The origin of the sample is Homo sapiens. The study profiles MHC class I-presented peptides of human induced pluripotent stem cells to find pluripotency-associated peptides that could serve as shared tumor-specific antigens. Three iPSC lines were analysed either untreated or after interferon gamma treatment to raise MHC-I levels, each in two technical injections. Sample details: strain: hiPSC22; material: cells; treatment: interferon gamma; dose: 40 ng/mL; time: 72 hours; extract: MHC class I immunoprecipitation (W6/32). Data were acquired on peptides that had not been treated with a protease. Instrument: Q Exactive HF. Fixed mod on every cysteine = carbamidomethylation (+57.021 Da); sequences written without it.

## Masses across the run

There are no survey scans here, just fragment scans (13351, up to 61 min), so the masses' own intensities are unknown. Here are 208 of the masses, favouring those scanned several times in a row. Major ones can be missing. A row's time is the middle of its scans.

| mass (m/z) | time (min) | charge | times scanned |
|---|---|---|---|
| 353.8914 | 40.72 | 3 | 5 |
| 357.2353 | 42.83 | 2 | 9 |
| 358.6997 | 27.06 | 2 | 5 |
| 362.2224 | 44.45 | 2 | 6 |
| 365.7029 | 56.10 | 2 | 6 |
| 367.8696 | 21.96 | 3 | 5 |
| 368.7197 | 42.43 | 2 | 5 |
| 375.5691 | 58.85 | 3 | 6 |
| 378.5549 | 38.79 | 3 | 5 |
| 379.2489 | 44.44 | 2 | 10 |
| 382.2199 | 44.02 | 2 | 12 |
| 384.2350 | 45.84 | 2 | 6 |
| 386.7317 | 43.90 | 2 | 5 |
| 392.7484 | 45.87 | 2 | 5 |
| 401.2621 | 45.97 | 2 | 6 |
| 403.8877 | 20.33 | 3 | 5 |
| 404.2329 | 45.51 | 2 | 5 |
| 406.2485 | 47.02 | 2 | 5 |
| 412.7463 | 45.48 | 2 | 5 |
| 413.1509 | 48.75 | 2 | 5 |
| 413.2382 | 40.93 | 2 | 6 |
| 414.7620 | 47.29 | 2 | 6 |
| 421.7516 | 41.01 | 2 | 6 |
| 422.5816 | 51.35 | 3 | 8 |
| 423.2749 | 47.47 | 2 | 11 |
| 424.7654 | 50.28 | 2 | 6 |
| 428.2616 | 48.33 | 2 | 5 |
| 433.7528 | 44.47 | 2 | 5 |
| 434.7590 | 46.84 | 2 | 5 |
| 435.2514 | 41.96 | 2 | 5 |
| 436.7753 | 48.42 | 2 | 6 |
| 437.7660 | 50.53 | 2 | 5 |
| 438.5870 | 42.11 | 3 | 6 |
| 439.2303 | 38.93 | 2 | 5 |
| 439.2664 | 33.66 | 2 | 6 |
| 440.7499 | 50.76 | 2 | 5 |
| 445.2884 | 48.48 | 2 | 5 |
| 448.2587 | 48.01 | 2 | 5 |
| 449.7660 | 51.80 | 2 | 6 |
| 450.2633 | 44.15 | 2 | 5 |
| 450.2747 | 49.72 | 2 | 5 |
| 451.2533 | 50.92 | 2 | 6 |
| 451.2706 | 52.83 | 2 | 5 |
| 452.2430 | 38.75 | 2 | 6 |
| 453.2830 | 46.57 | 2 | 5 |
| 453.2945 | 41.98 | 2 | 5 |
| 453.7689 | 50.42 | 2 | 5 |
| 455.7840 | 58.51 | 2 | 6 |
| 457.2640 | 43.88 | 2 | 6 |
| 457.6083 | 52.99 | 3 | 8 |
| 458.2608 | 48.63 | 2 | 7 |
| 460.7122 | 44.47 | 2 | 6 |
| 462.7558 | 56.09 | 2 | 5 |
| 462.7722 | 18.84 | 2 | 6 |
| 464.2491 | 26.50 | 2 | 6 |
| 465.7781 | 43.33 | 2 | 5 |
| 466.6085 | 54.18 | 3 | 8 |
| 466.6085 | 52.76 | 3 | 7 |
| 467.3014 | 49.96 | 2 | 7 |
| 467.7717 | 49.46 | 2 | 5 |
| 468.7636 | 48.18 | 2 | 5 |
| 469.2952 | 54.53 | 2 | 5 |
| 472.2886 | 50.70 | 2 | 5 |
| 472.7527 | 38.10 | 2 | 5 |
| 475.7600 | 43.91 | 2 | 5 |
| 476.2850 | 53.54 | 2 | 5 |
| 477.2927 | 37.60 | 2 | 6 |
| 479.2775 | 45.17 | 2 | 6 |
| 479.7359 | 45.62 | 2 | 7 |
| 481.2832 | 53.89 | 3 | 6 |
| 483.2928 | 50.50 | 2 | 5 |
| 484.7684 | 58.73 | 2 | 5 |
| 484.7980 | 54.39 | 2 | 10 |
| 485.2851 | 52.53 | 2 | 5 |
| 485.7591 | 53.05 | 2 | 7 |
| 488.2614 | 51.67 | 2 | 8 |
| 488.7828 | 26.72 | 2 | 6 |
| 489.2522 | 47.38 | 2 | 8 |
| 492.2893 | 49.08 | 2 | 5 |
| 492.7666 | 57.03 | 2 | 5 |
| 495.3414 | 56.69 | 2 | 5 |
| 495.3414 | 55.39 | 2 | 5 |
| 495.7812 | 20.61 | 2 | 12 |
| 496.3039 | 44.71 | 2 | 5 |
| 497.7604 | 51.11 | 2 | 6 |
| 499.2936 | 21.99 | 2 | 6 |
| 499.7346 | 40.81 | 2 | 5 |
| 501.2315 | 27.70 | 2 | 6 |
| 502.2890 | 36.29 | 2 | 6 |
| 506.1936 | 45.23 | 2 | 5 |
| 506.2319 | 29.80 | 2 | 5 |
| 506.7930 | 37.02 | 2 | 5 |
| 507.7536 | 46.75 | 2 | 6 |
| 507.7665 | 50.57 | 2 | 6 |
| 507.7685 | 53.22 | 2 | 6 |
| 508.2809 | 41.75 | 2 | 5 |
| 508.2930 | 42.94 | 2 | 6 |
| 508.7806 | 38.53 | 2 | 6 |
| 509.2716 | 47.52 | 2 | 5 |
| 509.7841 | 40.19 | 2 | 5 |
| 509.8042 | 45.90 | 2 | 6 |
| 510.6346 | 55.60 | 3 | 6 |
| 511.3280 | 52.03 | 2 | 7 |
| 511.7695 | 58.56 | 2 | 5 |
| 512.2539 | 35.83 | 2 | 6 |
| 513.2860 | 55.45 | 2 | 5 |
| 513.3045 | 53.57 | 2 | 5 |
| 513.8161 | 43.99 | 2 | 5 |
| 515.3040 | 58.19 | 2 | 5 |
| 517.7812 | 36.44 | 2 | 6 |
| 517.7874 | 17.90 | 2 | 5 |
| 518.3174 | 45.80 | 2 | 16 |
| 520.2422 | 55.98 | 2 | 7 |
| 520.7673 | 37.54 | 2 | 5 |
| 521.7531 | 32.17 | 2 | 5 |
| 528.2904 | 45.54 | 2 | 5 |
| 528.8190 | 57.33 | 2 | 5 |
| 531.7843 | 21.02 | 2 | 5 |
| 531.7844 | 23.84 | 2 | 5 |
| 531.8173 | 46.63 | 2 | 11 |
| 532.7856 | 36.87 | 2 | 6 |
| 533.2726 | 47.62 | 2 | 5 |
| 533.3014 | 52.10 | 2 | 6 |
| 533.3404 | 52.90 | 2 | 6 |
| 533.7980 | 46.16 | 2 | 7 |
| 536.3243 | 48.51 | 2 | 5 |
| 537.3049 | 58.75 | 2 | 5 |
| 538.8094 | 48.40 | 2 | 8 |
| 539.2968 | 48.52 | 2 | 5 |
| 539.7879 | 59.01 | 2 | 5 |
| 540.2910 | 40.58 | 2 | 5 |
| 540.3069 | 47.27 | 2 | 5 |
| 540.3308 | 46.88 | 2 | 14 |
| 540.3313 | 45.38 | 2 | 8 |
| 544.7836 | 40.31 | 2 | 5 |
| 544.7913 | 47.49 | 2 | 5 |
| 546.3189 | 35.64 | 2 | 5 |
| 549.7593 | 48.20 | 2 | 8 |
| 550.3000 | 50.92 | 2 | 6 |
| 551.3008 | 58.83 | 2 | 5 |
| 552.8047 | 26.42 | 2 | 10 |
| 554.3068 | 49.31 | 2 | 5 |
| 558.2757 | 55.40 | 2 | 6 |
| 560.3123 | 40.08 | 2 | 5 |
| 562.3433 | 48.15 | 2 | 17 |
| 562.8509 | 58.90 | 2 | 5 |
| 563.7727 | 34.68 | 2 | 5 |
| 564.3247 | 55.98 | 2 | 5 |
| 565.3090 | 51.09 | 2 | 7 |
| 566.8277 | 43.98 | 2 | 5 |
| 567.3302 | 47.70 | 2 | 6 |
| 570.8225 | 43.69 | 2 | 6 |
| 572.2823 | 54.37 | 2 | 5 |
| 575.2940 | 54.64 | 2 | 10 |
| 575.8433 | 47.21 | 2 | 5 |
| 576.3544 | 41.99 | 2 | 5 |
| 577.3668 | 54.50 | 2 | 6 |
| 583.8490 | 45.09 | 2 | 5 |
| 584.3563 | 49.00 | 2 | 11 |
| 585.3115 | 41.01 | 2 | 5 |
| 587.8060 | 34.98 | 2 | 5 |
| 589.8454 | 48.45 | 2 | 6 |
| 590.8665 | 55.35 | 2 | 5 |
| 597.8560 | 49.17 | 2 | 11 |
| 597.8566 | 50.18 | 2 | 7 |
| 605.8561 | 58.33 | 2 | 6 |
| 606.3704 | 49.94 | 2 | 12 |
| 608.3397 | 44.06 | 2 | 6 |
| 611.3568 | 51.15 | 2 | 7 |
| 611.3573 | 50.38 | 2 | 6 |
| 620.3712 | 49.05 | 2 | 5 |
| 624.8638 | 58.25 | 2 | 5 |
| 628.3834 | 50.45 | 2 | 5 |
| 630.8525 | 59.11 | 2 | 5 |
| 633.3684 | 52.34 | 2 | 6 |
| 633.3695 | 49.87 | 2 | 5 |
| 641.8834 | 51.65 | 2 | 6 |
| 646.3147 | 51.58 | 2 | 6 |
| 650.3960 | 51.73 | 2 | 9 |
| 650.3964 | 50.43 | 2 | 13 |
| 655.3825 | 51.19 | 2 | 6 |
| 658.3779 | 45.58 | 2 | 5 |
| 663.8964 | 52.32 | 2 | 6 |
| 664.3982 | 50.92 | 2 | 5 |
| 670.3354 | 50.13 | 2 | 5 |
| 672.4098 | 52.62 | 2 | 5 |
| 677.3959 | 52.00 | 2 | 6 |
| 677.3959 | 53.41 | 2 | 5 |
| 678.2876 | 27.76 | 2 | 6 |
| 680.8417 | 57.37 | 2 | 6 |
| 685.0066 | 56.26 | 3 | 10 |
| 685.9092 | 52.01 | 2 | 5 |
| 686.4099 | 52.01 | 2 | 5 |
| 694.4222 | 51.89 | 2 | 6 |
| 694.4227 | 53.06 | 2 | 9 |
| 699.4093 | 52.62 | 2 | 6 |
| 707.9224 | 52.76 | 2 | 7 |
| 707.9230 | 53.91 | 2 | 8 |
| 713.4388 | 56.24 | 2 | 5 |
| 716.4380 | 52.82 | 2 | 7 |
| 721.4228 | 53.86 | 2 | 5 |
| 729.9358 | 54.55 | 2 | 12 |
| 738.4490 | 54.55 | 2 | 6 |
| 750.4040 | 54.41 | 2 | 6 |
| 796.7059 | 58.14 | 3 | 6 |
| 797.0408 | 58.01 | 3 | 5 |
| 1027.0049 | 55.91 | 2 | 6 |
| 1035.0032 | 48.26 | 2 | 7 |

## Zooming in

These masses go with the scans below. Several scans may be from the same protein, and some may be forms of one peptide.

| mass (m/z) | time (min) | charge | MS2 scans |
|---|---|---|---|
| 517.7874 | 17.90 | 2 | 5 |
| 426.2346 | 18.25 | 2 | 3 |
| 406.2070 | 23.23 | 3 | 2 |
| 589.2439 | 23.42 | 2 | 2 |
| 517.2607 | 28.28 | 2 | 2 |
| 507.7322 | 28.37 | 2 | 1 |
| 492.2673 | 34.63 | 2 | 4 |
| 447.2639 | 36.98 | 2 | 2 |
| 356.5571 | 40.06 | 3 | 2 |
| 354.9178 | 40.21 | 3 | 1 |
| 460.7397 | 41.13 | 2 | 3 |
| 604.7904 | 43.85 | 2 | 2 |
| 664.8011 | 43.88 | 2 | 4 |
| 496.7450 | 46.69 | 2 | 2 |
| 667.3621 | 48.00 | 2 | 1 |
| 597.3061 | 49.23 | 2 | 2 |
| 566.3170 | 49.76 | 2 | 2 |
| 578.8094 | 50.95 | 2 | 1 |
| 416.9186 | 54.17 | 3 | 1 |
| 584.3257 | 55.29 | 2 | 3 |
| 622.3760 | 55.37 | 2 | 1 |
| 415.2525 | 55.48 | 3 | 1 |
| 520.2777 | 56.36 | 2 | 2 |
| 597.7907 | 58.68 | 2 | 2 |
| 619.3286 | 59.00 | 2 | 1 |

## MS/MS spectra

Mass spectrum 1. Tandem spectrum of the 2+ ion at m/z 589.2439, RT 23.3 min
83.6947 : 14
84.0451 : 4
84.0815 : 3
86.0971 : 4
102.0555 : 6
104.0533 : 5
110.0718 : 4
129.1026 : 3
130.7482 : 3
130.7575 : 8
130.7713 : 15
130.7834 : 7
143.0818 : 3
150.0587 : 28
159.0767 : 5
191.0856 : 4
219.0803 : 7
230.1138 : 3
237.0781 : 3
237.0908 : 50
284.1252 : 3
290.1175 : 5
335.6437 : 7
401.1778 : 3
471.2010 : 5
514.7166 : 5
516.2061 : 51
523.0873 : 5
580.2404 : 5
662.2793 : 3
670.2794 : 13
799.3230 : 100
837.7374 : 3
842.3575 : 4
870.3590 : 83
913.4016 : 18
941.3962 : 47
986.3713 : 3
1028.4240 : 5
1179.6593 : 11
Top hit: REDDPGEAASM (99%)
Labelled peaks: 84.0451 -> E-H2O immonium | 102.0555 -> E immonium | 104.0533 -> M immonium | 143.0818 -> internal AA | 150.0587 -> y1 | 159.0767 -> internal AS | 219.0803 -> y2-H2O | 230.1138 -> internal AAS | 237.0908 -> y2 | 284.1252 -> internal PGE | 290.1175 -> y3-H2O | 335.6437 -> b6²⁺ | 401.1778 -> b3 | 471.2010 -> b9²⁺ | 514.7166 -> b10²⁺ | 516.2061 -> b4 | 580.2404 -> p-H2O²⁺ | 662.2793 -> y7 | 670.2794 -> b6 | 799.3230 -> b7 | 870.3590 -> b8 | 913.4016 -> a9 | 941.3962 -> b9 | 1028.4240 -> b10

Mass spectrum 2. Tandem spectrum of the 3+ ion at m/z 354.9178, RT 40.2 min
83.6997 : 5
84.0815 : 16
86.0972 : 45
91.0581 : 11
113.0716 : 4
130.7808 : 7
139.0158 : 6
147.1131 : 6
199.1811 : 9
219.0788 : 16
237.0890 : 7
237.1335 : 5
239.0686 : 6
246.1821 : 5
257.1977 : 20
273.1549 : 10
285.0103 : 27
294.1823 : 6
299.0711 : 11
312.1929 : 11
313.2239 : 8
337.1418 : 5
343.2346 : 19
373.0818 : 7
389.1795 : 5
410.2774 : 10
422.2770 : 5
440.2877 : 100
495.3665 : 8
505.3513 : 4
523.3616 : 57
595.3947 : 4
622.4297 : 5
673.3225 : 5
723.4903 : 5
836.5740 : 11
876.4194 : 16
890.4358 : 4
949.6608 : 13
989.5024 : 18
Top hit: ILIKHLVKV (99%)
Labelled peaks: 84.0815 -> K-NH3 immonium | 86.0972 -> L/I immonium | 199.1811 -> a2 | 246.1821 -> y2 | 410.2774 -> y7-NH3²⁺ | 595.3947 -> y5 | 723.4903 -> y6 | 836.5740 -> y7 | 949.6608 -> y8

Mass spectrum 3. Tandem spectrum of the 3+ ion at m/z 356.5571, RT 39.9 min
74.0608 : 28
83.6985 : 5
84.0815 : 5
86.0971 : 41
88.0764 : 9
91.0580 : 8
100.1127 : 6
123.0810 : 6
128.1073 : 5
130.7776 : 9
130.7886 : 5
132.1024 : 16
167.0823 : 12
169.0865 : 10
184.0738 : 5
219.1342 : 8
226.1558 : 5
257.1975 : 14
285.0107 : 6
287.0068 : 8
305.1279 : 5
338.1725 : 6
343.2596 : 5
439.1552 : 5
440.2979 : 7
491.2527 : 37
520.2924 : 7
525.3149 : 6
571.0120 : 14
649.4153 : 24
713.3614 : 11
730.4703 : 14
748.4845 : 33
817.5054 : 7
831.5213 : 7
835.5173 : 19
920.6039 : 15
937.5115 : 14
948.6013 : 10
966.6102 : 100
Top hit: TPRIGPKVSL (90%)
Labelled peaks: 74.0608 -> a1 | 84.0815 -> K-NH3 immonium | 86.0971 -> L/I immonium | 132.1024 -> y1 | 219.1342 -> y2 | 525.3149 -> b5 | 649.4153 -> internal PRIGPK | 831.5213 -> b8-H2O | 948.6013 -> y9-H2O | 966.6102 -> y9

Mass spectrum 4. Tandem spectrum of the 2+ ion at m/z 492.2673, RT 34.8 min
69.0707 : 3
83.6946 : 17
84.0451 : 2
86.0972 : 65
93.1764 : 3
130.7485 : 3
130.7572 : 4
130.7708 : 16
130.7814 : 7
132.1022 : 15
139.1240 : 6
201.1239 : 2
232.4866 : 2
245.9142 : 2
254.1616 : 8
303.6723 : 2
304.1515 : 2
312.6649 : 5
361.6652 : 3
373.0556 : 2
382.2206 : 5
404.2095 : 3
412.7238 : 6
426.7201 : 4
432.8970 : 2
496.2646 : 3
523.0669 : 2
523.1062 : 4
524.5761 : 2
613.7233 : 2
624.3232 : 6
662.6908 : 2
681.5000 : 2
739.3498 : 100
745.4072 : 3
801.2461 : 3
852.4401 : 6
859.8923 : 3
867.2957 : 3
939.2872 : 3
Top hit: RPQGGQDIL (99%)
Labelled peaks: 84.0451 -> Q-NH3 immonium | 86.0972 -> L/I immonium | 132.1022 -> y1 | 254.1616 -> b2 | 304.1515 -> b6-NH3²⁺ | 312.6649 -> b6²⁺ | 361.6652 -> b7-NH3²⁺ | 382.2206 -> b3 | 426.7201 -> b8²⁺ | 496.2646 -> b5 | 624.3232 -> b6 | 739.3498 -> b7 | 852.4401 -> b8

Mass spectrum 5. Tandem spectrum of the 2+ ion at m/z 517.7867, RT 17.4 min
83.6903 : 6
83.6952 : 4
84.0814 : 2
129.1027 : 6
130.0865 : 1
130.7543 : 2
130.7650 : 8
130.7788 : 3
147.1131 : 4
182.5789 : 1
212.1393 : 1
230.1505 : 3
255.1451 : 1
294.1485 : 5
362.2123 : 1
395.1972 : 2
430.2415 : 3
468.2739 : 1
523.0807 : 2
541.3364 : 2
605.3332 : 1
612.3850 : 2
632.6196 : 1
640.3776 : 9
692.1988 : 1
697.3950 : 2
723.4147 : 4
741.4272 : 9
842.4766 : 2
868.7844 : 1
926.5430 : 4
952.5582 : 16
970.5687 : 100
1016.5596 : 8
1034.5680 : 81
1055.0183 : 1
Top hit: TATRPITKM(+15.99) (90%)
Labelled peaks: 84.0814 -> K-NH3 immonium | 230.1505 -> y2-CH4SO | 255.1451 -> b5-H2O²⁺ | 294.1485 -> y2 | 362.2123 -> b7-H2O²⁺ | 395.1972 -> y3 | 430.2415 -> b4 | 541.3364 -> y5-CH4SO | 605.3332 -> y5 | 612.3850 -> a6 | 640.3776 -> b6 | 723.4147 -> b7-H2O | 741.4272 -> b7 | 1034.5680 -> p

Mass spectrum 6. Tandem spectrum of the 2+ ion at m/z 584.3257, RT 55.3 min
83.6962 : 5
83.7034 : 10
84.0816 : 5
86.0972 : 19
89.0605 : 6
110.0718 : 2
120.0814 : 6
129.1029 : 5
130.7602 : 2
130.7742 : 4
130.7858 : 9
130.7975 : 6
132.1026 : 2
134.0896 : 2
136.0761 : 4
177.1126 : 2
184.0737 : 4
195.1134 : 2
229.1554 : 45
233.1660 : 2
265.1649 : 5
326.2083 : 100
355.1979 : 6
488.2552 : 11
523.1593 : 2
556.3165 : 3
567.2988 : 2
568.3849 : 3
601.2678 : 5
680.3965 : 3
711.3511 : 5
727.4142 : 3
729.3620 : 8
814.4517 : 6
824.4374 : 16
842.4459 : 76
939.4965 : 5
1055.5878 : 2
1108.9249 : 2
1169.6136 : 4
Top hit: KLMDPGSLPPL (99%)
Labelled peaks: 84.0816 -> K-NH3 immonium | 86.0972 -> L/I immonium | 132.1026 -> y1 | 195.1134 -> internal PP | 229.1554 -> y2 | 326.2083 -> y3 | 355.1979 -> internal PGSL | 488.2552 -> b4 | 567.2988 -> b5-H2O | 680.3965 -> y7 | 711.3511 -> b7-H2O | 729.3620 -> b7 | 814.4517 -> a8 | 824.4374 -> b8-H2O | 842.4459 -> b8 | 939.4965 -> b9

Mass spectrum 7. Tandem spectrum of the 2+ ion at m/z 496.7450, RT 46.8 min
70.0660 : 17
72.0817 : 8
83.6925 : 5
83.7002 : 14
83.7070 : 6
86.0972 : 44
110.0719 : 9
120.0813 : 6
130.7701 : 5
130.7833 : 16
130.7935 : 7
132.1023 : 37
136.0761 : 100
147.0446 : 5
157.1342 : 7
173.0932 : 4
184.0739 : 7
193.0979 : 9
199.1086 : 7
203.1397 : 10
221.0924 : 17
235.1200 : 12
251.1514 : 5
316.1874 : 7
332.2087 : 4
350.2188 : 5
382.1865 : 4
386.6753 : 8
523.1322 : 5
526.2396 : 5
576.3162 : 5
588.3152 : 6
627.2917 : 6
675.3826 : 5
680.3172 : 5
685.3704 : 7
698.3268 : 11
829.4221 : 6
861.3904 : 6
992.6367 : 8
Top hit: YGSPHFTAL (99%)
Labelled peaks: 70.0660 -> P immonium | 86.0972 -> L/I immonium | 110.0719 -> H immonium | 120.0813 -> F immonium | 132.1023 -> y1 | 136.0761 -> Y immonium | 173.0932 -> internal TA | 193.0979 -> a2 | 203.1397 -> y2 | 221.0924 -> b2 | 235.1200 -> internal PH | 382.1865 -> internal PHF | 386.6753 -> b7-H2O²⁺ | 588.3152 -> y5 | 685.3704 -> y6 | 829.4221 -> y8 | 861.3904 -> b8

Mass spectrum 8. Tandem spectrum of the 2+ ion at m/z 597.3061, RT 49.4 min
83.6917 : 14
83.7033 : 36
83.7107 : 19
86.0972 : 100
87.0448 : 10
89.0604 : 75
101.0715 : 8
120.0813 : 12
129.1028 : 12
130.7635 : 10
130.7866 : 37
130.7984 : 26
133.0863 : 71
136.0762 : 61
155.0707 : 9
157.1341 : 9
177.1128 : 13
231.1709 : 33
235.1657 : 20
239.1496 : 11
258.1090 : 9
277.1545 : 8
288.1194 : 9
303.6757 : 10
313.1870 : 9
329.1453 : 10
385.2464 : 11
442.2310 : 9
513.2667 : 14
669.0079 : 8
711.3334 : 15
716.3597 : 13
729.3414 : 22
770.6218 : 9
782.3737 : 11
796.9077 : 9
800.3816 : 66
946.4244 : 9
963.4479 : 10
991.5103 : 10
Top hit: ALQEASEAYLV (99%)
Labelled peaks: 86.0972 -> L/I immonium | 101.0715 -> Q immonium | 136.0762 -> Y immonium | 157.1341 -> a2 | 231.1709 -> y2 | 258.1090 -> internal QE | 277.1545 -> internal YL | 288.1194 -> internal EAS | 313.1870 -> b3 | 329.1453 -> internal QEA | 442.2310 -> b4 | 513.2667 -> b5 | 711.3334 -> b7-H2O | 729.3414 -> b7 | 782.3737 -> b8-H2O | 800.3816 -> b8 | 946.4244 -> b9-NH3 | 963.4479 -> b9

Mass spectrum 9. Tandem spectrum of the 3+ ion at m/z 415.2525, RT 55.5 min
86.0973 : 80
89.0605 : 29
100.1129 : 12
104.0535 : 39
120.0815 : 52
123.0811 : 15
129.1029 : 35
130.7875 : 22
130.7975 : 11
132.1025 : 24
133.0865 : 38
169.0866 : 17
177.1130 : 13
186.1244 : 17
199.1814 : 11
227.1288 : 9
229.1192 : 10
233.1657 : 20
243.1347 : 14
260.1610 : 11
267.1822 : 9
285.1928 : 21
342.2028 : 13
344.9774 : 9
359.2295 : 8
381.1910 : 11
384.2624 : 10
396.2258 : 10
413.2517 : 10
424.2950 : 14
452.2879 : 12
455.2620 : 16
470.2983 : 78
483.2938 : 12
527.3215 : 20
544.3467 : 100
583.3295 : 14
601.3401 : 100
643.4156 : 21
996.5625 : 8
Top hit: KLLDMVGKVQI (99%)
Labelled peaks: 86.0973 -> L/I immonium | 104.0535 -> M immonium | 132.1025 -> y1 | 186.1244 -> internal GK | 229.1192 -> internal LD | 243.1347 -> y2-NH3 | 260.1610 -> y2 | 285.1928 -> internal VGK | 342.2028 -> y3-NH3 | 359.2295 -> y3 | 384.2624 -> internal VGKV | 413.2517 -> internal GKVQ | 452.2879 -> b4-H2O | 470.2983 -> b4 | 527.3215 -> y5-NH3 | 544.3467 -> y5 | 583.3295 -> b5-H2O | 601.3401 -> b5 | 643.4156 -> y6

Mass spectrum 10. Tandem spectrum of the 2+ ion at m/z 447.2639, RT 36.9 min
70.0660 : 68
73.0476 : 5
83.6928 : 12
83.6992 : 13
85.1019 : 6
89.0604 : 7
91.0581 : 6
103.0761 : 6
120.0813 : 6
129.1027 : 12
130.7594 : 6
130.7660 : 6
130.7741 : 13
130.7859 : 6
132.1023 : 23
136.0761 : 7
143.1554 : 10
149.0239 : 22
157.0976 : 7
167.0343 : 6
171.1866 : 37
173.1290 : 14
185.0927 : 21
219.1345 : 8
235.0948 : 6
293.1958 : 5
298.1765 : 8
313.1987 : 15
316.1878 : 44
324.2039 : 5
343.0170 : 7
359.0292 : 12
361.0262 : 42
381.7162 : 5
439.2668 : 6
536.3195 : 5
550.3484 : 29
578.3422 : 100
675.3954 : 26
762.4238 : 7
Top hit: GVRPPAPSL (99%)
Labelled peaks: 70.0660 -> P immonium | 129.1027 -> a2 | 132.1023 -> y1 | 157.0976 -> b2 | 185.0927 -> internal PS | 219.1345 -> y2 | 298.1765 -> y3-H2O | 313.1987 -> b3 | 316.1878 -> y3 | 381.7162 -> b8²⁺ | 550.3484 -> a6 | 578.3422 -> b6 | 675.3954 -> b7 | 762.4238 -> b8

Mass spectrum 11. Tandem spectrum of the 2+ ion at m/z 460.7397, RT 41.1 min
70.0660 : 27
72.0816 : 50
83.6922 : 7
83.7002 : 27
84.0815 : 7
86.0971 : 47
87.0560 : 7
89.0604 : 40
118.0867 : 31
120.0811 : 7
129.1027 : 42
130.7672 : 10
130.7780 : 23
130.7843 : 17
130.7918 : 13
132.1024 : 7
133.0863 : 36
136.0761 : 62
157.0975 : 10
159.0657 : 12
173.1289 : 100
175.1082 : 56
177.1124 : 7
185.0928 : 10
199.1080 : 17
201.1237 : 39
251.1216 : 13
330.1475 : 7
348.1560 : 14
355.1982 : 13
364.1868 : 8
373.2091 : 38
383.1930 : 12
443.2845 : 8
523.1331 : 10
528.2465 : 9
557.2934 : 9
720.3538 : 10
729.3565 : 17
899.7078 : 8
Top hit: SIYPSPTGV (99%)
Labelled peaks: 70.0660 -> P immonium | 72.0816 -> V immonium | 86.0971 -> L/I immonium | 118.0867 -> y1 | 136.0761 -> Y immonium | 157.0975 -> y2-H2O | 173.1289 -> a2 | 175.1082 -> y2 | 185.0928 -> internal PS | 199.1080 -> internal PT | 201.1237 -> b2 | 330.1475 -> internal YPS-H2O | 348.1560 -> internal YPS | 355.1982 -> y4-H2O | 364.1868 -> b3 | 373.2091 -> y4 | 383.1930 -> internal PSPT | 557.2934 -> y6 | 720.3538 -> y7

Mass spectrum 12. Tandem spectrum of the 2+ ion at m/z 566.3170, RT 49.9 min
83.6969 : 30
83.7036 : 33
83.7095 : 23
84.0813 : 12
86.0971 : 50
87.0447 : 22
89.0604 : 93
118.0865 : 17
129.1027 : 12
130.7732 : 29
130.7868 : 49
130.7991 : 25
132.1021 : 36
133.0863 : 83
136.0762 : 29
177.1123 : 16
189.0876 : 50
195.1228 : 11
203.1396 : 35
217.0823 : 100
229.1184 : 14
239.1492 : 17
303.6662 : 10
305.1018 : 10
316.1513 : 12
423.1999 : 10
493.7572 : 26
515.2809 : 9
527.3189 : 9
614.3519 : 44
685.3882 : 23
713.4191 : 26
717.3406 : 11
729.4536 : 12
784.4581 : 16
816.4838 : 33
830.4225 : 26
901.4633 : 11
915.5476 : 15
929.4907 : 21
Top hit: SEVSADKLVAL (99%)
Labelled peaks: 84.0813 -> K-NH3 immonium | 86.0971 -> L/I immonium | 132.1021 -> y1 | 189.0876 -> a2 | 203.1396 -> y2 | 217.0823 -> b2 | 316.1513 -> b3 | 717.3406 -> b7 | 729.4536 -> y7 | 816.4838 -> y8 | 830.4225 -> b8 | 915.5476 -> y9 | 929.4907 -> b9

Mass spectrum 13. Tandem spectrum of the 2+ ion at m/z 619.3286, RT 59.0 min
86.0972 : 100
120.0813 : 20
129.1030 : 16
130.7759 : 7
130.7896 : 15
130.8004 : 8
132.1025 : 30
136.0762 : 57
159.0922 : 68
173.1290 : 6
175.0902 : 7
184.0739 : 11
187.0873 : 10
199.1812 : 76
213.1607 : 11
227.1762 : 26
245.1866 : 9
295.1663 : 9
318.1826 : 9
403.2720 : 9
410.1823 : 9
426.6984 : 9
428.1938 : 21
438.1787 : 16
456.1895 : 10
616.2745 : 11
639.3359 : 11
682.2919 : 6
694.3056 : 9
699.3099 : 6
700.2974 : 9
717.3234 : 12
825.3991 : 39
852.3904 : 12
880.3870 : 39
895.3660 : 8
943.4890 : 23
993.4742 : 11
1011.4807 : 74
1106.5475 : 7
Top hit: LLWGEKDTYL (99%)
Labelled peaks: 86.0972 -> L/I immonium | 132.1025 -> y1 | 136.0762 -> Y immonium | 159.0922 -> W immonium | 199.1812 -> a2 | 227.1762 -> b2 | 295.1663 -> y2 | 639.3359 -> y5 | 825.3991 -> y7 | 943.4890 -> b8 | 993.4742 -> y8-H2O | 1011.4807 -> y8 | 1106.5475 -> b9

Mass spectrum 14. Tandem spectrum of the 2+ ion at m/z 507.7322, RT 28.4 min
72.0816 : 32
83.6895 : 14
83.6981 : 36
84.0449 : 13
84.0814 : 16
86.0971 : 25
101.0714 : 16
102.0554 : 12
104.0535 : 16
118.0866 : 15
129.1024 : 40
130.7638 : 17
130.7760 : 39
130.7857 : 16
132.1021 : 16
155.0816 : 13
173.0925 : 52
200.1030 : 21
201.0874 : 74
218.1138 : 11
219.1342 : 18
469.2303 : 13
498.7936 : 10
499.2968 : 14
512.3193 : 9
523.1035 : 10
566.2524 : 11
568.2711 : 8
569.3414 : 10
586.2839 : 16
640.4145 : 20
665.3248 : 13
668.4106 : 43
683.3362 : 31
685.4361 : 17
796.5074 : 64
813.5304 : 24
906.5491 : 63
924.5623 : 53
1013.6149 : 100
Top hit: AEMPHTETV (99%)
Labelled peaks: 72.0816 -> V immonium | 84.0449 -> E-H2O immonium | 102.0554 -> E immonium | 104.0535 -> M immonium | 118.0866 -> y1 | 173.0925 -> a2 | 201.0874 -> b2 | 219.1342 -> y2 | 568.2711 -> y5-H2O | 586.2839 -> y5 | 665.3248 -> y6-H2O | 683.3362 -> y6

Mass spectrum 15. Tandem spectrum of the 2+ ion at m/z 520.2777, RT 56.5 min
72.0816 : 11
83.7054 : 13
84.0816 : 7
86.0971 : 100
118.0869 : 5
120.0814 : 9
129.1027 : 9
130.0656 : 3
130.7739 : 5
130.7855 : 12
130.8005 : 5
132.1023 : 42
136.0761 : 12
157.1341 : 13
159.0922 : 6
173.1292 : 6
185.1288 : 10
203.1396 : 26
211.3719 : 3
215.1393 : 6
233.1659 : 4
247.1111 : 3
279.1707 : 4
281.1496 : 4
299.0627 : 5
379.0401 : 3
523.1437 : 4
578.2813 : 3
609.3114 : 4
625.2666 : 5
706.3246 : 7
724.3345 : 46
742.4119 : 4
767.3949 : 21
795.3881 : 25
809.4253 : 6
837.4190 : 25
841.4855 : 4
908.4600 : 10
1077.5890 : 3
Top hit: KMYDSVLAL (99%)
Labelled peaks: 72.0816 -> V immonium | 84.0816 -> K-NH3 immonium | 86.0971 -> L/I immonium | 132.1023 -> y1 | 136.0761 -> Y immonium | 185.1288 -> y2-H2O | 203.1396 -> y2 | 625.2666 -> b5 | 706.3246 -> b6-H2O | 724.3345 -> b6 | 809.4253 -> a7 | 837.4190 -> b7 | 908.4600 -> b8

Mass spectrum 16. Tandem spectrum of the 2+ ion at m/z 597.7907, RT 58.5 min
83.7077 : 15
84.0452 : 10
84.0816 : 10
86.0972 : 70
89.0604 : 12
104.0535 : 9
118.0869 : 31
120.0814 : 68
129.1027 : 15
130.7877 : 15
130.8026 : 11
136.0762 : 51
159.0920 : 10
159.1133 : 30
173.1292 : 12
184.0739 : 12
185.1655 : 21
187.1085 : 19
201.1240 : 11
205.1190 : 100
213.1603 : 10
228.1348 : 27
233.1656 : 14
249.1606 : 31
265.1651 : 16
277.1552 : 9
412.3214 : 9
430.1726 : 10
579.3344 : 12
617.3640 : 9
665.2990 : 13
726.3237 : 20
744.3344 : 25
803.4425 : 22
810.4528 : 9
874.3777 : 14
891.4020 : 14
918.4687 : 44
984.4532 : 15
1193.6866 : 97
Top hit: VQWENSFVSV (90%)
Labelled peaks: 84.0452 -> E-H2O immonium | 118.0869 -> y1 | 120.0814 -> F immonium | 159.0920 -> W immonium | 187.1085 -> y2-H2O | 205.1190 -> y2 | 228.1348 -> b2 | 430.1726 -> internal WEN | 726.3237 -> b6-H2O | 744.3344 -> b6 | 874.3777 -> b7-NH3 | 891.4020 -> b7

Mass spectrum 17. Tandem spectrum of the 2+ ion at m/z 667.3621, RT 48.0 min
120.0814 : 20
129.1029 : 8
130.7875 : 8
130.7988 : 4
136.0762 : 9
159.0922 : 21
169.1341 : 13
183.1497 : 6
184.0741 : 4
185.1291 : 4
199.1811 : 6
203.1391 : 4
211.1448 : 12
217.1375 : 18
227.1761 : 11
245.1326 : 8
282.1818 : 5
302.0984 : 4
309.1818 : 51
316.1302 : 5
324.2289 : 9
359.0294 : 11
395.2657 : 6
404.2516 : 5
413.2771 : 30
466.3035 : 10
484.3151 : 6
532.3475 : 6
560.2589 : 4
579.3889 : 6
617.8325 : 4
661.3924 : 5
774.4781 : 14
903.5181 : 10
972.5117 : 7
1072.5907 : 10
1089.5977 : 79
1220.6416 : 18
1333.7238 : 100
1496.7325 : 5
Top hit: LMWELEKKSAV (99%)
Labelled peaks: 159.0922 -> W immonium | 217.1375 -> a2 | 245.1326 -> b2 | 404.2516 -> y4 | 532.3475 -> y5 | 560.2589 -> b4 | 661.3924 -> y6 | 774.4781 -> y7 | 903.5181 -> y8 | 1089.5977 -> y9 | 1220.6416 -> y10 | 1333.7238 -> p

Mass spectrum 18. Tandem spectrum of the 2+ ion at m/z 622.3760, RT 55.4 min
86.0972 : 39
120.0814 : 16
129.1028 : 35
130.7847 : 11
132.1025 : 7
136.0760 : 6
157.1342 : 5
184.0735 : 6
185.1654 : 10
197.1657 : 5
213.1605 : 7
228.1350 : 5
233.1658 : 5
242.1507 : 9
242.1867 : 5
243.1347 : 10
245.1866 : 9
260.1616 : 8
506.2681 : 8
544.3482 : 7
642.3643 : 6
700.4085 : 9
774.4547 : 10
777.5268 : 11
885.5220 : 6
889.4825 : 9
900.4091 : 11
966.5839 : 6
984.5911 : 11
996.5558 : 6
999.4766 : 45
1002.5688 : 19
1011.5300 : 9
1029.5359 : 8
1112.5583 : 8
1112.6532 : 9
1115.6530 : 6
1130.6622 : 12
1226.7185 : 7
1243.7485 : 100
Same neutral mass as scan 9, at another charge and at about the same time. Shared peaks include that scan's y1, y2 and y5.
Top hit: KLLDMVGKVQI (99%)
Labelled peaks: 86.0972 -> L/I immonium | 132.1025 -> y1 | 242.1507 -> y2-H2O | 242.1867 -> b2 | 243.1347 -> y2-NH3 | 260.1616 -> y2 | 544.3482 -> y5 | 700.4085 -> b6 | 774.4547 -> y7 | 885.5220 -> b8 | 889.4825 -> y8 | 966.5839 -> b9-H2O | 984.5911 -> b9 | 1002.5688 -> y9 | 1112.6532 -> b10 | 1115.6530 -> y10 | 1243.7485 -> p

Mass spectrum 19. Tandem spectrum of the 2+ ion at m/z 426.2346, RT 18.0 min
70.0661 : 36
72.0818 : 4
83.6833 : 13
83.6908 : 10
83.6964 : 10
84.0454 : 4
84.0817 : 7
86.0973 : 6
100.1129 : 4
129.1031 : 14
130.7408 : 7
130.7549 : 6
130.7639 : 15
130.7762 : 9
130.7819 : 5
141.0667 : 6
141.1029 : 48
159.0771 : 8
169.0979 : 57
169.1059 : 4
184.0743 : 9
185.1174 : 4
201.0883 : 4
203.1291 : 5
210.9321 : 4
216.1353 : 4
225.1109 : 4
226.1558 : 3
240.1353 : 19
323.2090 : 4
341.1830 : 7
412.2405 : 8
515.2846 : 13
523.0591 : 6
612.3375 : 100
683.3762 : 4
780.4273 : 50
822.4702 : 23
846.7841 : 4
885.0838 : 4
Top hit: APAPPKAEA (90%)
Labelled peaks: 70.0661 -> P immonium | 84.0454 -> E-H2O immonium | 84.0817 -> K-NH3 immonium | 141.1029 -> a2 | 169.0979 -> b2 | 201.0883 -> y2-H2O | 226.1558 -> internal PK | 240.1353 -> b3 | 323.2090 -> internal PPK | 515.2846 -> y5 | 612.3375 -> y6 | 683.3762 -> y7 | 780.4273 -> y8

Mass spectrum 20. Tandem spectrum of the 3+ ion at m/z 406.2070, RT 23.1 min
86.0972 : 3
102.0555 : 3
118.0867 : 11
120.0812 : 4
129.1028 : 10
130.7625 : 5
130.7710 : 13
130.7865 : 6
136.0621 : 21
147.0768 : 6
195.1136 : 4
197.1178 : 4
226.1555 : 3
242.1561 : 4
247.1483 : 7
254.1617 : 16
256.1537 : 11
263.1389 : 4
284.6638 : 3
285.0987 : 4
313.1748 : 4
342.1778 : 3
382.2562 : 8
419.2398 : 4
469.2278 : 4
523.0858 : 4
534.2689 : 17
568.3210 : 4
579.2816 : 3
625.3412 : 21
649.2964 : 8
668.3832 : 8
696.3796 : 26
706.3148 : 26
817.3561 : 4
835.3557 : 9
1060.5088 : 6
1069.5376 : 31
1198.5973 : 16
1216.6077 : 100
Top hit: RPKEGDDRPF (99%)
Labelled peaks: 102.0555 -> E immonium | 120.0812 -> F immonium | 247.1483 -> b4-H2O²⁺ | 254.1617 -> b2 | 256.1537 -> b4²⁺ | 263.1389 -> y2 | 284.6638 -> b5²⁺ | 342.1778 -> b6²⁺ | 382.2562 -> b3 | 419.2398 -> y3 | 469.2278 -> b8-NH3²⁺ | 534.2689 -> y4 | 568.3210 -> b5 | 649.2964 -> y5 | 706.3148 -> y6 | 817.3561 -> y7-H2O | 835.3557 -> y7 | 1060.5088 -> y9 | 1216.6077 -> p

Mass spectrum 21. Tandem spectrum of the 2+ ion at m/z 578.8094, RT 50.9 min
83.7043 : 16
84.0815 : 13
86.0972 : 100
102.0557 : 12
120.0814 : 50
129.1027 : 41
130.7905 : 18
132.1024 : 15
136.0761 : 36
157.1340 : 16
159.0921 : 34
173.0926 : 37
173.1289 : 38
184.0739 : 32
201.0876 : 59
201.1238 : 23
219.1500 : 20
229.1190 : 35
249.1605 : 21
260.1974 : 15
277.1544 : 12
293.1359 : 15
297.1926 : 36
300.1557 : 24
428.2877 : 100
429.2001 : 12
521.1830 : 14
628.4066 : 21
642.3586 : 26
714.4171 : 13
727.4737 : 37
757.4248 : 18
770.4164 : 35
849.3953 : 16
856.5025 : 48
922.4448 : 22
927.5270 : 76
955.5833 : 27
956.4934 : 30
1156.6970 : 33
Top hit: SLWQQRPEL (98%)
Labelled peaks: 86.0972 -> L/I immonium | 102.0557 -> E immonium | 132.1024 -> y1 | 159.0921 -> W immonium | 173.1289 -> a2 | 201.1238 -> b2 | 642.3586 -> y5 | 770.4164 -> y6 | 956.4934 -> y7

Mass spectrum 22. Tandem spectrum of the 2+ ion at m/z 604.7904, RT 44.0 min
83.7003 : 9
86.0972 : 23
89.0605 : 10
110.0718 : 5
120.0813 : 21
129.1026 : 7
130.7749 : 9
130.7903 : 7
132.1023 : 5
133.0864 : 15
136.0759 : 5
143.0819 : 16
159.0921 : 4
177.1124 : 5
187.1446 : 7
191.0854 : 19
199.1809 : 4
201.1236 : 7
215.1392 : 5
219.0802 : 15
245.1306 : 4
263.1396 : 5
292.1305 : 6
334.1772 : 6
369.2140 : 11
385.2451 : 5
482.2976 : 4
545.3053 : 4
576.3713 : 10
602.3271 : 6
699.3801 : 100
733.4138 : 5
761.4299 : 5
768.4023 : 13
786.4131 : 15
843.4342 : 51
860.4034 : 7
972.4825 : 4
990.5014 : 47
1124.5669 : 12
Top hit: SMFGSPGGLREA (99%)
Labelled peaks: 86.0972 -> L/I immonium | 120.0813 -> F immonium | 191.0854 -> a2 | 219.0802 -> b2 | 292.1305 -> internal FGS | 545.3053 -> y5 | 602.3271 -> y6 | 699.3801 -> y7 | 768.4023 -> y8-H2O | 786.4131 -> y8 | 843.4342 -> y9 | 972.4825 -> b10-H2O

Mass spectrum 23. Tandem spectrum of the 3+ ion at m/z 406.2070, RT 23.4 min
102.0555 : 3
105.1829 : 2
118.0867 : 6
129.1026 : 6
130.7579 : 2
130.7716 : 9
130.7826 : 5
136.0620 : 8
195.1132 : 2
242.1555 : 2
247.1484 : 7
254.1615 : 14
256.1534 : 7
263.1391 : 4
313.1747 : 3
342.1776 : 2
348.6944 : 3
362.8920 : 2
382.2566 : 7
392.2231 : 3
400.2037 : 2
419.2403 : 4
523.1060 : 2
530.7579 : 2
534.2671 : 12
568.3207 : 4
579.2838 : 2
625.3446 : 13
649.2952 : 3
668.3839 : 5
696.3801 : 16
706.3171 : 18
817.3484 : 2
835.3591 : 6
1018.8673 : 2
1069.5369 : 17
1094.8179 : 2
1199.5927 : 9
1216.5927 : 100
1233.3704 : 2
The same precursor as scan 20 and at about the same time. The peaks in common include scan 20's b5, b6²⁺, y2, y3, y4, y5, y6 and y7.
Top hit: RPKEGDDRPF (99%)
Labelled peaks: 102.0555 -> E immonium | 247.1484 -> b4-H2O²⁺ | 254.1615 -> b2 | 256.1534 -> b4²⁺ | 263.1391 -> y2 | 342.1776 -> b6²⁺ | 382.2566 -> b3 | 400.2037 -> p-H2O³⁺ | 419.2403 -> y3 | 530.7579 -> y9²⁺ | 534.2671 -> y4 | 568.3207 -> b5 | 649.2952 -> y5 | 706.3171 -> y6 | 817.3484 -> y7-H2O | 835.3591 -> y7

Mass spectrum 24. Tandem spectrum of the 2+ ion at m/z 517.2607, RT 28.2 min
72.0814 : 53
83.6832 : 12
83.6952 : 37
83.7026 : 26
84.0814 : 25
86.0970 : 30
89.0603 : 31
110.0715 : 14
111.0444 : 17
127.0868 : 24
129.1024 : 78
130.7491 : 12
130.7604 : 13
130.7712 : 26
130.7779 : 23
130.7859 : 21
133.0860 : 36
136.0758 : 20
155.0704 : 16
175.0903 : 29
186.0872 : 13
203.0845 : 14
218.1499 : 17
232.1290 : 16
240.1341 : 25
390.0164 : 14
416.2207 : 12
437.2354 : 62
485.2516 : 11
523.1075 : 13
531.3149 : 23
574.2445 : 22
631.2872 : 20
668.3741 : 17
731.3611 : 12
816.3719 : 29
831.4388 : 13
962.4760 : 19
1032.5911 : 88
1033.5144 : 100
Top hit: AMYHALEKA (99%)
Labelled peaks: 84.0814 -> K-NH3 immonium | 86.0970 -> L/I immonium | 110.0715 -> H immonium | 136.0758 -> Y immonium | 175.0903 -> a2 | 203.0845 -> b2 | 218.1499 -> y2 | 416.2207 -> y7²⁺ | 485.2516 -> internal YHAL | 531.3149 -> y5 | 574.2445 -> b5 | 668.3741 -> y6 | 816.3719 -> b7 | 831.4388 -> y7 | 962.4760 -> y8 | 1033.5144 -> p

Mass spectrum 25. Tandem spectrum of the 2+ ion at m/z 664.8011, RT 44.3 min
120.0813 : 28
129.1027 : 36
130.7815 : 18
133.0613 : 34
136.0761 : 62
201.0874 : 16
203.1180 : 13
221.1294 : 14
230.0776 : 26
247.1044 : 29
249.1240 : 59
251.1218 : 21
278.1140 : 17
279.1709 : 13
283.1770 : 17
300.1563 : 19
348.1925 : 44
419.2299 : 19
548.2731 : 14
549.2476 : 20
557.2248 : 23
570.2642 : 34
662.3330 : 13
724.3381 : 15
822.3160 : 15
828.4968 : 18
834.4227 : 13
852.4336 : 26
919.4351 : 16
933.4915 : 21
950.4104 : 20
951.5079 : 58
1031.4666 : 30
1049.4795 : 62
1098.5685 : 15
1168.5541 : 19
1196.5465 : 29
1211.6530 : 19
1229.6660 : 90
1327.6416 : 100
Top hit: FMAQALQEYNN (99%)
Labelled peaks: 120.0813 -> F immonium | 133.0613 -> y1 | 136.0761 -> Y immonium | 230.0776 -> y2-NH3 | 247.1044 -> y2 | 251.1218 -> a2 | 549.2476 -> b5 | 662.3330 -> b6 | 919.4351 -> b8 | 1168.5541 -> a10 | 1196.5465 -> b10

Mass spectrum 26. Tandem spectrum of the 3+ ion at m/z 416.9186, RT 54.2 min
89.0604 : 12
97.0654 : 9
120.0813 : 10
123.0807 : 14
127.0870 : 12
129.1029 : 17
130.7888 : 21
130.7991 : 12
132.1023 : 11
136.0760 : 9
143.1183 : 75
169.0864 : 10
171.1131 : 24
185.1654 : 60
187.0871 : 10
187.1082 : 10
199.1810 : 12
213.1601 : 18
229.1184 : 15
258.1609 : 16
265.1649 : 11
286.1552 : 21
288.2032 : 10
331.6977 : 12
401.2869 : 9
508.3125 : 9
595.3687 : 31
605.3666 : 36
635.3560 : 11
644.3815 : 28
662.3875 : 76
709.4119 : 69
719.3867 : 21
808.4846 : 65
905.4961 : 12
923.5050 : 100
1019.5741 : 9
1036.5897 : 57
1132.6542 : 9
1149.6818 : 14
Top hit: VLLDVNGHIRL (99%)
Labelled peaks: 132.1023 -> y1 | 185.1654 -> a2 | 213.1601 -> b2 | 229.1184 -> internal LD | 288.2032 -> y2 | 401.2869 -> y3 | 595.3687 -> y5 | 709.4119 -> y6 | 808.4846 -> y7 | 905.4961 -> y8-H2O | 923.5050 -> y8 | 1019.5741 -> y9-NH3 | 1036.5897 -> y9 | 1132.6542 -> y10-NH3 | 1149.6818 -> y10

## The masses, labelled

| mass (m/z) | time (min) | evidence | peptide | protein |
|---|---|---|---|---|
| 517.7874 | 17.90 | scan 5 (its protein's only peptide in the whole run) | TATRPITKM(+15.99) | EMSY (rests on one peptide) |
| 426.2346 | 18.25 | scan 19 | APAPPKAEA | - |
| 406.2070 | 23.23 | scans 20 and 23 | RPKEGDDRPF | DNMT3B (or a close relative) |
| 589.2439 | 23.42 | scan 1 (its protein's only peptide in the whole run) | REDDPGEAASM | NUP107 (rests on one peptide) |
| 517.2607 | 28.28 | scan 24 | AMYHALEKA | DNMT3B |
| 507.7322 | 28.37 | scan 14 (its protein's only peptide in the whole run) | AEMPHTETV | NANOG (or a close relative) (rests on one peptide) |
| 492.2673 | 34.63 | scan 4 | RPQGGQDIL | RUVBL1 |
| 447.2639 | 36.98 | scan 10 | GVRPPAPSL | SORL1 |
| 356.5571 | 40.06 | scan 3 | TPRIGPKVSL | VCAN |
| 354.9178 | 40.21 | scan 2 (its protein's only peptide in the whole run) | ILIKHLVKV | ARHGAP42 (rests on one peptide) |
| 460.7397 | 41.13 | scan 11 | SIYPSPTGV | PRPF8 |
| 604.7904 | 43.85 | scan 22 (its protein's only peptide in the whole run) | SMFGSPGGLREA | PATZ1 (rests on one peptide) |
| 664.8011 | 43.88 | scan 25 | FMAQALQEYNN | EIF3H |
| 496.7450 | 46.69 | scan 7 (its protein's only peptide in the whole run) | YGSPHFTAL | POU5F1 (or a close relative) (rests on one peptide) |
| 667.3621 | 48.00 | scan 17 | LMWELEKKSAV | EIF3H |
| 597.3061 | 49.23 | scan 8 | ALQEASEAYLV | H3-3A (or a close relative) |
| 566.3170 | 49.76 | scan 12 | SEVSADKLVAL | DNMT3B |
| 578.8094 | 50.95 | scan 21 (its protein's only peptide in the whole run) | SLWQQRPEL | UBE3D (rests on one peptide) |
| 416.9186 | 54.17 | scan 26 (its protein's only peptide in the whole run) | VLLDVNGHIRL | CDC42BPB (or a close relative) (rests on one peptide) |
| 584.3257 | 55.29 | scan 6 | KLMDPGSLPPL | ETV4 |
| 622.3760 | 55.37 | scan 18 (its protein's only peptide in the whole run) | KLLDMVGKVQI | RHEB (rests on one peptide) |
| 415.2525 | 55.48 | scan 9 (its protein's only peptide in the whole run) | KLLDMVGKVQI | RHEB (rests on one peptide) |
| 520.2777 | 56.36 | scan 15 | KMYDSVLAL | CLDN7 |
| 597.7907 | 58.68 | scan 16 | VQWENSFVSV | PRPF8 |
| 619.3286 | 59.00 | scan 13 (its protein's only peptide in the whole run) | LLWGEKDTYL | EPHX3 (rests on one peptide) |

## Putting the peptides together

- Scans 11 and 16: 2 peptides of Pre-mRNA-processing-splicing factor 8 (PRPF8, Q6P2Q9). These scans cover residues 1168-1177 and 1693-1701 of its 2335 residues.
- Scans 12, 20, 23 and 24: 3 peptides of DNA (cytosine-5)-methyltransferase 3B (DNMT3B, Q9UBC3). These scans cover residues 270-280, 301-309 and 683-692 of its 853 residues. 1 of the peptides could also come from a close relative.
- Scans 17 and 25: 2 peptides of Eukaryotic translation initiation factor 3 subunit H (EIF3H, O15372). These scans cover residues 214-224 and 342-352 of its 352 residues.